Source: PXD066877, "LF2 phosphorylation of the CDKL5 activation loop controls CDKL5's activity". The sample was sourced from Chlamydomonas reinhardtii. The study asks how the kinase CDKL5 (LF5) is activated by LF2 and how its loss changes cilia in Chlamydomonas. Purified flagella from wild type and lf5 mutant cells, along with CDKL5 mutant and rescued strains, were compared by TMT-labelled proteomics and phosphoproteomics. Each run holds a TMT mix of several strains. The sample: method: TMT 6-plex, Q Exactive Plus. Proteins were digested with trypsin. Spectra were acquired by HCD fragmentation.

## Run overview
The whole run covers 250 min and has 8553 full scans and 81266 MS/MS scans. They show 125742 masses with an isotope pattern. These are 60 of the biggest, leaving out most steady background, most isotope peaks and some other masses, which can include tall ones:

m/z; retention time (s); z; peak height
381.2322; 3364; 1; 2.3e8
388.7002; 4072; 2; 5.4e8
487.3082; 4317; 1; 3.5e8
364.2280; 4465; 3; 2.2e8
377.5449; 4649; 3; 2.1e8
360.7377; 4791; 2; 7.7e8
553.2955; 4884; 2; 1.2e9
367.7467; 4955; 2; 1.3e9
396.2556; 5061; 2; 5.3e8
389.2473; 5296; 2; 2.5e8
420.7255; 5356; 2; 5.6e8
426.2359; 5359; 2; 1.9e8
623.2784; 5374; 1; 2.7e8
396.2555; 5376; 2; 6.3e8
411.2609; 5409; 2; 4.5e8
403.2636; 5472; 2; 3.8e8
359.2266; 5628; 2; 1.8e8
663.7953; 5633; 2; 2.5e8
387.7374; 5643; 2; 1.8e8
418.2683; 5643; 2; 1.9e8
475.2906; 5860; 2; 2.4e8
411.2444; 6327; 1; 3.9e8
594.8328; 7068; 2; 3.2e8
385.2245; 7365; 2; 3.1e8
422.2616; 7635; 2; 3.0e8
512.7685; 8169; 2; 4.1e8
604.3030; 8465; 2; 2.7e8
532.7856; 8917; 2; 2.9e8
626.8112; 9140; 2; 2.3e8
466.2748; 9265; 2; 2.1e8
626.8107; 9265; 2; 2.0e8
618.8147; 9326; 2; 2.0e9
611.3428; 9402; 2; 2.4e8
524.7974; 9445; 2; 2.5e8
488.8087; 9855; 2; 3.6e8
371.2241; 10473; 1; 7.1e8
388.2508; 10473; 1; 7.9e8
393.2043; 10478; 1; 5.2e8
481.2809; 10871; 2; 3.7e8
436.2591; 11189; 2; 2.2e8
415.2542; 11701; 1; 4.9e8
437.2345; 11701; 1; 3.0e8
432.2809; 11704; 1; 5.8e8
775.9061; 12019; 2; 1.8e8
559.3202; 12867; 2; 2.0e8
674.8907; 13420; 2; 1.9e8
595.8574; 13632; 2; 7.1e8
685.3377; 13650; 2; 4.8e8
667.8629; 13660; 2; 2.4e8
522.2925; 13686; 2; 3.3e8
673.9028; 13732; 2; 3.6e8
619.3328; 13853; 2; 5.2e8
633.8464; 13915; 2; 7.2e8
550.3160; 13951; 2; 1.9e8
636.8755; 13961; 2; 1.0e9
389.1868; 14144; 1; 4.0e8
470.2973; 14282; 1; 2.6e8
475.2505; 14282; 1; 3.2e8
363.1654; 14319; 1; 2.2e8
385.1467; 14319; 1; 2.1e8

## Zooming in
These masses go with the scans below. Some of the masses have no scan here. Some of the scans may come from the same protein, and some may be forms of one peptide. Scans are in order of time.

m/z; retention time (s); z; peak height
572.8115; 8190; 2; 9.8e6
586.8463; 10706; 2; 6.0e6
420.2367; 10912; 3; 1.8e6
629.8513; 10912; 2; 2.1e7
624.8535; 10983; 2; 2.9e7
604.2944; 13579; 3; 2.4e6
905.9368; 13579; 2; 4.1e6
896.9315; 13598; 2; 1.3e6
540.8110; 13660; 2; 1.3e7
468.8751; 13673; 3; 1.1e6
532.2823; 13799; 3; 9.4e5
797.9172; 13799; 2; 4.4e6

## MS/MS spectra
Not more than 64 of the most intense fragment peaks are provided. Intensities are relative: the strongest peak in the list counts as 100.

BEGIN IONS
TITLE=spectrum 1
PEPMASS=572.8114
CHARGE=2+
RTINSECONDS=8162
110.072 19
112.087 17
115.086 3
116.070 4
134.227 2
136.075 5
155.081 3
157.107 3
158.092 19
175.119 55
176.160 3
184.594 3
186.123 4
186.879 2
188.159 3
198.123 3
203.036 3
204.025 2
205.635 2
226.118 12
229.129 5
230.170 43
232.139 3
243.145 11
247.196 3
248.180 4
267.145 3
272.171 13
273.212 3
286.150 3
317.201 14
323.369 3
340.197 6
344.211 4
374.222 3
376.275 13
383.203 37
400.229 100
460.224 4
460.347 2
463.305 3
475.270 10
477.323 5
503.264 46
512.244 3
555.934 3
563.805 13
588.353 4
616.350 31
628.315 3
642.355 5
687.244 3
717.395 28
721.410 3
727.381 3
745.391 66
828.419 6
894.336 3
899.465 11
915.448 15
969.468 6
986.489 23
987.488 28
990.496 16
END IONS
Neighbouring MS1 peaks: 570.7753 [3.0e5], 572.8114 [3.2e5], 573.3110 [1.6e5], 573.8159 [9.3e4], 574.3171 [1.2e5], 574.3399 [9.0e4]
Best match: [TMT6plex]-SGELEPGAR (confidence 99%)
From: Cilia- and flagella-associated protein 65 (CFAP65, A8JFU2)
Fragment ions:
y4: 400.23
b5: 745.39
y1: 175.12
b3: 503.26
tag ion: 230.17
y4-17: 383.20
b4: 616.35
a5: 717.40
y1-17: 158.09
immonium R-17: 112.09
b1: 317.20
precursor-18^2: 563.81
internal-PGA: 226.12
b7: 899.47
a3: 475.27
y8: 828.42
y6: 642.36
y2-17: 229.13
a4: 588.35
internal-PG: 155.08
y3-17: 286.15
b2: 374.22
b5-18: 727.38
y1-18: 157.11
y5-17: 512.24

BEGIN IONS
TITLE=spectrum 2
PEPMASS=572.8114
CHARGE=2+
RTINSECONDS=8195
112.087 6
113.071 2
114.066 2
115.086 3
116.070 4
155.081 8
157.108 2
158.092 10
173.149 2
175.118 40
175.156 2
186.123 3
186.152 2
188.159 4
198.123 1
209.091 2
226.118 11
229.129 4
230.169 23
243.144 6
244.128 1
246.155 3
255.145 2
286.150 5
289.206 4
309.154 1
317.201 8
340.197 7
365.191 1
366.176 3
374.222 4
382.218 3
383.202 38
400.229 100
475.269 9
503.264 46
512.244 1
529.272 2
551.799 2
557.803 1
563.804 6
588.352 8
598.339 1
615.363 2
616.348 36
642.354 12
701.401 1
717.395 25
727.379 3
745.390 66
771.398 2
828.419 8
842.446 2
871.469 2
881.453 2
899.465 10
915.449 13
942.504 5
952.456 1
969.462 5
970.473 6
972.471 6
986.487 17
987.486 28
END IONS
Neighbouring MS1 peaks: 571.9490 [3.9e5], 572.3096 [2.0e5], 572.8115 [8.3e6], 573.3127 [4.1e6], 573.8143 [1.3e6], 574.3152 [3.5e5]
The same precursor as scan 1. Shared peaks include that scan's b3, b4, b5, b7, y1, y4, y6 and y8.
Best match: [TMT6plex]-SGELEPGAR (confidence 99%)
From: Cilia- and flagella-associated protein 65 (CFAP65, A8JFU2)
Fragment ions:
y4: 400.23
b5: 745.39
b3: 503.26
y1: 175.12
y4-17: 383.20
b4: 616.35
a5: 717.40
tag ion: 230.17
y6: 642.35
internal-PGA: 226.12
b7: 899.47
y1-17: 158.09
a3: 475.27
internal-PG: 155.08
y8: 828.42
a4: 588.35
b1: 317.20
precursor-18^2: 563.80
immonium R-17: 112.09
y3-17: 286.15
b2: 374.22
a1: 289.21
y2-17: 229.13
b5-18: 727.38
y4-18: 382.22
y2: 246.16
y1-18: 157.11
b6: 842.45
y5: 529.27
b7-18: 881.45
a7: 871.47
y7: 771.40
b4-18: 598.34
y5-17: 512.24

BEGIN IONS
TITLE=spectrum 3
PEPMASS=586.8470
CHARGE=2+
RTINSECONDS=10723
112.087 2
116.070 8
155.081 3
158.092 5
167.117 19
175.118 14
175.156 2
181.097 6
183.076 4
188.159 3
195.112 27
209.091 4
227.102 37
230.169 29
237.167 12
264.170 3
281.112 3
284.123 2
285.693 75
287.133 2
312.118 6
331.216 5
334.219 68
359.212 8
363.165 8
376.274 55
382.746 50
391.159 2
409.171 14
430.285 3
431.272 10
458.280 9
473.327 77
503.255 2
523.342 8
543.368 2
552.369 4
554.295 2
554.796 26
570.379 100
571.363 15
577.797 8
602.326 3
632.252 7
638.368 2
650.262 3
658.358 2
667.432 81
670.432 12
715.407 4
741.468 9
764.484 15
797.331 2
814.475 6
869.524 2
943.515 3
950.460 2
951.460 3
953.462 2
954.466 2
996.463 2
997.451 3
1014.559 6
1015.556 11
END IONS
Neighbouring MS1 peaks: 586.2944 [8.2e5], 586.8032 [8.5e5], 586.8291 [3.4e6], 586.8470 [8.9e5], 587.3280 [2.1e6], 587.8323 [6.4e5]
Best match: [TMT6plex]-EVLVAQER (confidence 90%)
From: Calx-beta domain-containing protein (CHLRE_11g479600v5, A0A2K3D8M1)
Fragment ions:
tag ion: 230.17
b3: 571.36
y1: 175.12
b4: 670.43
b5: 741.47
b2: 458.28
b1: 359.21
y7: 814.48
y1-17: 158.09
a1: 331.22
y6: 715.41
y5: 602.33
a2: 430.29
y4: 503.26
y2-17: 287.13
immonium R-17: 112.09
b6: 869.52
a3: 543.37

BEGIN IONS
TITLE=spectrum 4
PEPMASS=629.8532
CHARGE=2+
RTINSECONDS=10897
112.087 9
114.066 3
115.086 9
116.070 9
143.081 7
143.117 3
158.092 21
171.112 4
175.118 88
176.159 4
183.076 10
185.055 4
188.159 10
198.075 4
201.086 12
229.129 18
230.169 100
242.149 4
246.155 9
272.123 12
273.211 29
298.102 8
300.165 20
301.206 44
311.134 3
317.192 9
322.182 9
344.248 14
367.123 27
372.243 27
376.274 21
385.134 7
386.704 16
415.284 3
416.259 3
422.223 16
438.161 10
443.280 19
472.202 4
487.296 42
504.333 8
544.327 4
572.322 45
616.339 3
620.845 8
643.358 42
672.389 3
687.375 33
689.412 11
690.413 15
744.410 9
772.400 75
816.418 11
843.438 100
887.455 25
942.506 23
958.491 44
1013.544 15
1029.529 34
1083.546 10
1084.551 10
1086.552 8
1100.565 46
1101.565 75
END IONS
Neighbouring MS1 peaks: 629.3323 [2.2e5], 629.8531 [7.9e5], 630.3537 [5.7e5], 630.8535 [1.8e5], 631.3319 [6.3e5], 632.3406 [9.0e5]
Best match: [TMT6plex]-AAAEAEAVAAR (confidence 99%)
From: a variant or close relative of Cilia- and flagella-associated protein 65 (CFAP65, A8JFU2)
Fragment ions:
b7: 843.44
tag ion: 230.17
y1: 175.12
b6: 772.40
b4: 572.32
b1: 301.21
y10: 958.49
y5: 487.30
b5: 643.36
y7: 687.38
a1: 273.21
b2: 372.24
y9: 887.46
b8: 942.51
y1-17: 158.09
y3-17: 300.17
b3: 443.28
y2-17: 229.13
b9: 1013.54
a2: 344.25
internal-AAE: 272.12
internal-AE: 201.09
y8: 816.42
internal-AE-18: 183.08
immonium R-17: 112.09
y3: 317.19
a6: 744.41
internal-AA-28: 115.09
y2: 246.16
precursor-18^2: 620.85
internal-AA: 143.08
internal-AV: 171.11
internal-AVA: 242.15
a4: 544.33
a3: 415.28
y6: 616.34
internal-AV-28: 143.12
y4: 416.26

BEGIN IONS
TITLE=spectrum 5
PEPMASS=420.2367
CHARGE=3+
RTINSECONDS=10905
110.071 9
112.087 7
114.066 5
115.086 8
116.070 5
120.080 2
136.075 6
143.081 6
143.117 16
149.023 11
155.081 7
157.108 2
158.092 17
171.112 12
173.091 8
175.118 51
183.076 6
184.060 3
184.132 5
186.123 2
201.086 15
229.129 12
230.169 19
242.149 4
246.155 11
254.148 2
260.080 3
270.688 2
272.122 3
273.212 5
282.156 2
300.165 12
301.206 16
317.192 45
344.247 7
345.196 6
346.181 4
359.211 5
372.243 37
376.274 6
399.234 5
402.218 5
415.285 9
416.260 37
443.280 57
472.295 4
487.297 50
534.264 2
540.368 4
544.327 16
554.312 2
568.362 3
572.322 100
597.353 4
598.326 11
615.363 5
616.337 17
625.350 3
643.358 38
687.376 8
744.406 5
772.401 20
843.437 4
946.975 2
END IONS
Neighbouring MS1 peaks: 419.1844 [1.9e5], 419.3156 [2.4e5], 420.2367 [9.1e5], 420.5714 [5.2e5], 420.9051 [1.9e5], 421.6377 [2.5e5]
The same neutral mass as scan 4, at another charge and at about the same time. Recurring here: scan 4's b7, y1, y2, y3, y4, y5, y6 and y7.
Best match: [TMT6plex]-AAAEAEAVAAR (confidence 99%)
From: a variant or close relative of Cilia- and flagella-associated protein 65 (CFAP65, A8JFU2)
Fragment ions:
b4: 572.32
b3: 443.28
y1: 175.12
y5: 487.30
y3: 317.19
b5: 643.36
y4: 416.26
b2: 372.24
b6: 772.40
tag ion: 230.17
y6: 616.34
y1-17: 158.09
b1: 301.21
internal-AV-28: 143.12
a4: 544.33
internal-AE: 201.09
y2-17: 229.13
internal-AV: 171.11
y3-17: 300.17
y2: 246.16
y6-18: 598.33
a3: 415.29
internal-AA-28: 115.09
internal-AE-28: 173.09
y7: 687.38
immonium R-17: 112.09
a2: 344.25
internal-AA: 143.08
internal-AE-18: 183.08
a5: 615.36
a1: 273.21
a6: 744.41
y4-17: 399.23
b7: 843.44
internal-AVA: 242.15
b5-18: 625.35
internal-AAE: 272.12
b4-18: 554.31
y1-18: 157.11

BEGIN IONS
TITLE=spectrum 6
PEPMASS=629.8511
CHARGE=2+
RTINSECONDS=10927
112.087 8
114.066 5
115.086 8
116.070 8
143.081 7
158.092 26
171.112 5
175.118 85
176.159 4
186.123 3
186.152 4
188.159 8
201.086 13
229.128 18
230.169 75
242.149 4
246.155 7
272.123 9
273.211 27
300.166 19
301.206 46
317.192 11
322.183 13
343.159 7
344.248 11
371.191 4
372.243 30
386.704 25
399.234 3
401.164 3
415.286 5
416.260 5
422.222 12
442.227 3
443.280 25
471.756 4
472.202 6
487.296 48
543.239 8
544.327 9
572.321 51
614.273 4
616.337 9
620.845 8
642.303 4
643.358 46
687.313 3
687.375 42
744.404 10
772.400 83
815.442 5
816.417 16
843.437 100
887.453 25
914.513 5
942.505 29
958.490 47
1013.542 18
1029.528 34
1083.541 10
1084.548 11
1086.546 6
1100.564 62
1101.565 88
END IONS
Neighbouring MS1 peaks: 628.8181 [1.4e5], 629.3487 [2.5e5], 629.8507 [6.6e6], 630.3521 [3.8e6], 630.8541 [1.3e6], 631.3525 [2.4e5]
Same neutral mass as scan 5, at another charge and at about the same time. The peaks in common include that scan's b7, y1, y2, y3, y4, y5, y6 and y7.
Best match: [TMT6plex]-AAAEAEAVAAR (confidence 99%)
From: a variant or close relative of Cilia- and flagella-associated protein 65 (CFAP65, A8JFU2)
Fragment ions:
b7: 843.44
y1: 175.12
b6: 772.40
tag ion: 230.17
b4: 572.32
y5: 487.30
y10: 958.49
b5: 643.36
b1: 301.21
y7: 687.38
b2: 372.24
b8: 942.51
a1: 273.21
y1-17: 158.09
y9: 887.45
b3: 443.28
y3-17: 300.17
y2-17: 229.13
b9: 1013.54
y8: 816.42
internal-AE: 201.09
a2: 344.25
y3: 317.19
a6: 744.40
y6: 616.34
a4: 544.33
internal-AAE: 272.12
immonium R-17: 112.09
internal-AA-28: 115.09
precursor-18^2: 620.85
y2: 246.16
internal-AAEA: 343.16
internal-AA: 143.08
a3: 415.29
internal-AV: 171.11
y4: 416.26
a8: 914.51
a7: 815.44
internal-AVA: 242.15
internal-AEAV: 371.19
y4-17: 399.23
internal-AEAE: 401.16

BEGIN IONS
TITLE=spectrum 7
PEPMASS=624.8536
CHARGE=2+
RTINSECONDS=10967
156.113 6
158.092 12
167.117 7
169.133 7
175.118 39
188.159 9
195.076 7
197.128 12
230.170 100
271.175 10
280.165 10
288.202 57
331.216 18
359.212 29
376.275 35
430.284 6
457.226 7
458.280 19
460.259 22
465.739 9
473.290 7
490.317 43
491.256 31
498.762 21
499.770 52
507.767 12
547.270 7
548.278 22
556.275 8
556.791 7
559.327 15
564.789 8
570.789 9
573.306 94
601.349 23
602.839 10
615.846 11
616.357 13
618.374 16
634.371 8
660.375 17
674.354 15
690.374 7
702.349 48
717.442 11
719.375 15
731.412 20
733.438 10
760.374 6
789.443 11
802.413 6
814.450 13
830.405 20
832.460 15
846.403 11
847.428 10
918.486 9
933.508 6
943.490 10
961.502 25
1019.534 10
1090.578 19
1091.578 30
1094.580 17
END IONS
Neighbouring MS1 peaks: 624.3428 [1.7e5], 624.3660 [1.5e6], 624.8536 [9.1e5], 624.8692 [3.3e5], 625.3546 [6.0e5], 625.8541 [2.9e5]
Best match: [TMT6plex]-TEVTATELR (confidence 99%)
From: Cilia- and flagella-associated protein 65 (CFAP65, A8JFU2)
Fragment ions:
tag ion: 230.17
y2: 288.20
y1: 175.12
b7: 961.50
b2: 460.26
b5: 731.41
b1: 331.22
b4: 660.38
b3: 559.33
b6: 832.46
b6-18: 814.45
y1-17: 158.09
precursor-18^2: 615.85
y7: 789.44
y2-17: 271.18
b7-18: 943.49
y8: 918.49
y6: 690.37
a7: 933.51

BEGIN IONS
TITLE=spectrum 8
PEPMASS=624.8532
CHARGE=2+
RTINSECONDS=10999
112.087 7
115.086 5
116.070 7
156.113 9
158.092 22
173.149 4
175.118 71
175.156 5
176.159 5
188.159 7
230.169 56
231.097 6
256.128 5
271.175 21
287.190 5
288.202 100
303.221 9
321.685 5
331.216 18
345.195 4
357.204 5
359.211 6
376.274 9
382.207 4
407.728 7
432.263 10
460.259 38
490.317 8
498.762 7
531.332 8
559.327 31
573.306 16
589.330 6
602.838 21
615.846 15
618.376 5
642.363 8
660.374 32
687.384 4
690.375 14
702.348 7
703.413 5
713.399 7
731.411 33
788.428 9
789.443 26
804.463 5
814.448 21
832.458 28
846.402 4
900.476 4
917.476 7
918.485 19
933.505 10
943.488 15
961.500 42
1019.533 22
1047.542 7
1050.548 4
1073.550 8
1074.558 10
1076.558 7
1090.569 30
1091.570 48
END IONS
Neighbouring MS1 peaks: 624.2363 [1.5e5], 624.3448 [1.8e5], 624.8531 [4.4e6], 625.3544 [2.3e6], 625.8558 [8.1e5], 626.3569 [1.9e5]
Same precursor as scan 7. Recurring here: scan 7's b5, b6, b7, y1, y2, y6, y7 and y8.
Best match: [TMT6plex]-TEVTATELR (confidence 99%)
From: Cilia- and flagella-associated protein 65 (CFAP65, A8JFU2)
Fragment ions:
y2: 288.20
y1: 175.12
tag ion: 230.17
b7: 961.50
b2: 460.26
b5: 731.41
b4: 660.37
b3: 559.33
b6: 832.46
y7: 789.44
y1-17: 158.09
y2-17: 271.18
b6-18: 814.45
y8: 918.49
b1: 331.22
b7-18: 943.49
precursor-18^2: 615.85
y6: 690.38
a2: 432.26
a7: 933.51
a1: 303.22
b4-18: 642.36
a3: 531.33
b5-18: 713.40
immonium R-17: 112.09
y5: 589.33
internal-TE: 231.10
a6: 804.46
a5: 703.41
y8-18: 900.48

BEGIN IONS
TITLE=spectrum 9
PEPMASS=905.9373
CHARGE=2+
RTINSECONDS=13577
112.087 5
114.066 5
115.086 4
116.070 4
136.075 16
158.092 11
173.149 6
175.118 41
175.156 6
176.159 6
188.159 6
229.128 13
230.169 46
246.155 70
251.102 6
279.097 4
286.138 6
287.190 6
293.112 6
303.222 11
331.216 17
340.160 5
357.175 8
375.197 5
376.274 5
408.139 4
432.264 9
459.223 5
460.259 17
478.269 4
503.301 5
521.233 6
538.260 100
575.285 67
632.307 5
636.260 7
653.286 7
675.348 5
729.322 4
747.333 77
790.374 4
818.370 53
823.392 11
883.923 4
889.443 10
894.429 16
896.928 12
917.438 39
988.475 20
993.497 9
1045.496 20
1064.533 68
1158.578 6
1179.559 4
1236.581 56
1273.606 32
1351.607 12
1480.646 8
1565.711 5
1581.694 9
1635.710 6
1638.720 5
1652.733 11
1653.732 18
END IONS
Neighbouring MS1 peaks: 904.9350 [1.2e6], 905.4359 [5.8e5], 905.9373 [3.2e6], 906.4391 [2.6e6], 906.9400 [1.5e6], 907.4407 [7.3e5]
Best match: [TMT6plex]-TEDGDAVAGLDYEAR (confidence 99%)
From: Calx-beta domain-containing protein (CHLRE_11g479600v5, A0A2K3D8M1)
Fragment ions:
y4: 538.26
b5: 747.33
y2: 246.16
y10: 1064.53
b3: 575.29
y12: 1236.58
b6: 818.37
tag ion: 230.17
y1: 175.12
b7: 917.44
b11: 1273.61
b9: 1045.50
b8: 988.48
b2: 460.26
b1: 331.22
y8: 894.43
immonium Y: 136.08
y2-17: 229.13
precursor-18^2: 896.93
y13: 1351.61
y1-17: 158.09
y7: 823.39
a1: 303.22
a7: 889.44
a2: 432.26
y9: 993.50
y14: 1480.65
internal-DAVA: 357.18
y5: 653.29
y5-17: 636.26
b10: 1158.58
internal-YE: 293.11
internal-DY-28: 251.10
y4-17: 521.23
internal-DAV: 286.14
y3: 375.20
immonium R-17: 112.09
b4: 632.31
b13: 1565.71
b5-18: 729.32
internal-DYE: 408.14
y11: 1179.56
internal-DY: 279.10
a6: 790.37

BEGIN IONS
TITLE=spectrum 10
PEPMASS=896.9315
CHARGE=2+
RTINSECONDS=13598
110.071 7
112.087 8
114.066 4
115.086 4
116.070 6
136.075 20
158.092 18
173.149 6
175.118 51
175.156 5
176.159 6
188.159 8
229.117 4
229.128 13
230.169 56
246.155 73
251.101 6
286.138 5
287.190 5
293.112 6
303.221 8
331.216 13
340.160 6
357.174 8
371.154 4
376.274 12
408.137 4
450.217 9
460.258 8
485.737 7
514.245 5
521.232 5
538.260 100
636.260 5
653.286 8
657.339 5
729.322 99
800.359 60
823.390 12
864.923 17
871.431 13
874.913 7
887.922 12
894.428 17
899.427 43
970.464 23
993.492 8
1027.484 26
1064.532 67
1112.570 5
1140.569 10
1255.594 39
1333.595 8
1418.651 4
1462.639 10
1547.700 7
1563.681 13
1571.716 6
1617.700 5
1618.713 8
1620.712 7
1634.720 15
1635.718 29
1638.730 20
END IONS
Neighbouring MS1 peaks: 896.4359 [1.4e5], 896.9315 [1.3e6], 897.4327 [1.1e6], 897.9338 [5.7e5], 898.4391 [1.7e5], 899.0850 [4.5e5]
Best match: [TMT6plex]-TED[Dehydrated]GDAVAGLDYEAR (confidence 45%); or [TMT6plex]-TEDGD[Dehydrated]AVAGLDYEAR (confidence 40%)
Localization is not certain.
From: Calx-beta domain-containing protein (CHLRE_11g479600v5, A0A2K3D8M1)
Fragment ions for the first candidate:
y4: 538.26
b5: 729.32
y2: 246.16
y10: 1064.53
b6: 800.36
tag ion: 230.17
y1: 175.12
b7: 899.43
b11: 1255.59
b9: 1027.48
b8: 970.46
immonium Y: 136.08
y1-17: 158.09
y8: 894.43
b1: 331.22
y2-17: 229.13
a7: 871.43
y7: 823.39
precursor-18^2: 887.92
b10: 1140.57
y14: 1462.64
y13: 1333.60
internal-DAVA: 357.17
a1: 303.22
immonium R-17: 112.09
b2: 460.26
y5: 653.29
y9: 993.49
b13: 1547.70
internal-YE: 293.11
internal-DAV: 286.14
y5-17: 636.26
y4-17: 521.23
a10: 1112.57
internal-DYE: 408.14
b12: 1418.65
internal-LD: 229.12

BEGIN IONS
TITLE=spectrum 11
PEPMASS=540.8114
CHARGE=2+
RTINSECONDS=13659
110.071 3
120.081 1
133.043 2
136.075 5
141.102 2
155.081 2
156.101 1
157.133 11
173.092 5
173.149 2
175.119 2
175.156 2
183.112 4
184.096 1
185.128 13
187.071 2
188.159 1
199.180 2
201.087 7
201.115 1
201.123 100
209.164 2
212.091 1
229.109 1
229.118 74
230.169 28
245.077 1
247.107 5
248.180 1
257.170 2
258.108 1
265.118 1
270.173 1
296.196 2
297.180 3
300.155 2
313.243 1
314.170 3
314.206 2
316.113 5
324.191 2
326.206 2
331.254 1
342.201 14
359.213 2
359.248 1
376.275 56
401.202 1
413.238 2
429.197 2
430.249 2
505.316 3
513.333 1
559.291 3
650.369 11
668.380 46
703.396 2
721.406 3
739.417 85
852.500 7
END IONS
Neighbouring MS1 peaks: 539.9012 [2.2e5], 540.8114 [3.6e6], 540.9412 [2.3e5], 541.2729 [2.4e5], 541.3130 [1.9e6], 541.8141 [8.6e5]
Best match: DLIAEYK[TMT6plex] (confidence 90%)
From: Cilia- and flagella-associated protein 65 (CFAP65, A8JFU2)
Fragment ions:
a2: 201.12
y4: 739.42
b2: 229.12
y1: 376.28
y3: 668.38
tag ion: 230.17
b3: 342.20
internal-IA: 185.13
internal-IA-28: 157.13
y3-18: 650.37
y5: 852.50
internal-AE: 201.09
internal-AE-28: 173.09
immonium Y: 136.08
y4-18: 721.41
internal-IAE: 314.17
b4: 413.24
b3-18: 324.19
a3: 314.21
y1-17: 359.25

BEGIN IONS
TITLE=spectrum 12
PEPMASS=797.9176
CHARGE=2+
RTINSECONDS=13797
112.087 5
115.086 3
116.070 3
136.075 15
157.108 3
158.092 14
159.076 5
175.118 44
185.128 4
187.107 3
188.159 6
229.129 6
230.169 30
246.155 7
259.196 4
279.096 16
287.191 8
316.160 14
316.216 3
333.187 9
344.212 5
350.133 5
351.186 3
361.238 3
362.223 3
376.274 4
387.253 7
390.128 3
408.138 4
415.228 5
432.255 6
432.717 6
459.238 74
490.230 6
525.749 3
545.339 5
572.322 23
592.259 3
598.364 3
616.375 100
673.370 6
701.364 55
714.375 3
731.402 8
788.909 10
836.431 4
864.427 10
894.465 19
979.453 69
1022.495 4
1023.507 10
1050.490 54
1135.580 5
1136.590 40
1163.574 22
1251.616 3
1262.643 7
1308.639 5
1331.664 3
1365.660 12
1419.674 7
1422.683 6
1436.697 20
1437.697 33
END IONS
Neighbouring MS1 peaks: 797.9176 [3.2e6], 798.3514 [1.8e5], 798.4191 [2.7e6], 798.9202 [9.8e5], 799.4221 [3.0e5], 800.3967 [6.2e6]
Best match: [TMT6plex]-GGDIEYDALVSAR (confidence 99%)
From: Cilia- and flagella-associated protein 65 (CFAP65, A8JFU2)
Fragment ions:
y6: 616.38
b3: 459.24
b7: 979.45
b5: 701.36
b8: 1050.49
y1: 175.12
y10: 1136.59
tag ion: 230.17
b4: 572.32
b9: 1163.57
y8: 894.47
internal-YD: 279.10
immonium Y: 136.08
y3-17: 316.16
y1-17: 158.09
precursor-18^2: 788.91
y9: 1023.51
b6: 864.43
y3: 333.19
y7: 731.40
b1: 287.19
y2: 246.16
b10: 1262.64
y4: 432.26
y2-17: 229.13
a5: 673.37
internal-SA: 159.08
y4-17: 415.23
b2: 344.21
y12: 1308.64
y5: 545.34
internal-YDA: 350.13
a9: 1135.58
immonium R-17: 112.09
internal-EYD: 408.14
internal-AL: 185.13
a1: 259.20
a6: 836.43
a8: 1022.50
internal-EYD-18: 390.13
y6-18: 598.36
y11: 1251.62
y7-17: 714.38
b11-18: 1331.66
y1-18: 157.11
internal-VS: 187.11
a2: 316.22

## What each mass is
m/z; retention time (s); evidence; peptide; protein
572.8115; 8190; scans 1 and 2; [TMT6plex]-SGELEPGAR; CFAP65
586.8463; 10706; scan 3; [TMT6plex]-EVLVAQER; Calx-beta domain-containing protein (A0A2K3D8M1)
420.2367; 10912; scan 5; [TMT6plex]-AAAEAEAVAAR; a variant or close relative of CFAP65
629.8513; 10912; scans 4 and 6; [TMT6plex]-AAAEAEAVAAR; a variant or close relative of CFAP65
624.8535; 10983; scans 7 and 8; [TMT6plex]-TEVTATELR; CFAP65
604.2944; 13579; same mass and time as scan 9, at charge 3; [TMT6plex]-TEDGDAVAGLDYEAR; Calx-beta domain-containing protein (A0A2K3D8M1)
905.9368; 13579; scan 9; [TMT6plex]-TEDGDAVAGLDYEAR; Calx-beta domain-containing protein (A0A2K3D8M1)
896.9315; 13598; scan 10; [TMT6plex]-TED[Dehydrated]GDAVAGLDYEAR (site uncertain); Calx-beta domain-containing protein (A0A2K3D8M1)
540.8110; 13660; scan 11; DLIAEYK[TMT6plex]; CFAP65
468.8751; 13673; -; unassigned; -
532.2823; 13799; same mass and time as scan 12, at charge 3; [TMT6plex]-GGDIEYDALVSAR; CFAP65
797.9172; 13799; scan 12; [TMT6plex]-GGDIEYDALVSAR; CFAP65

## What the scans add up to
- Scans 1, 2, 4, 5, 6, 7, 8, 11 and 12: 5 peptides of Cilia- and flagella-associated protein 65 (CFAP65, A8JFU2) or of its close relatives.
- Scans 3, 9 and 10: 2 peptides of Calx-beta domain-containing protein (CHLRE_11g479600v5, A0A2K3D8M1). These scans cover residues 335-349 and 396-403 of its 796 residues.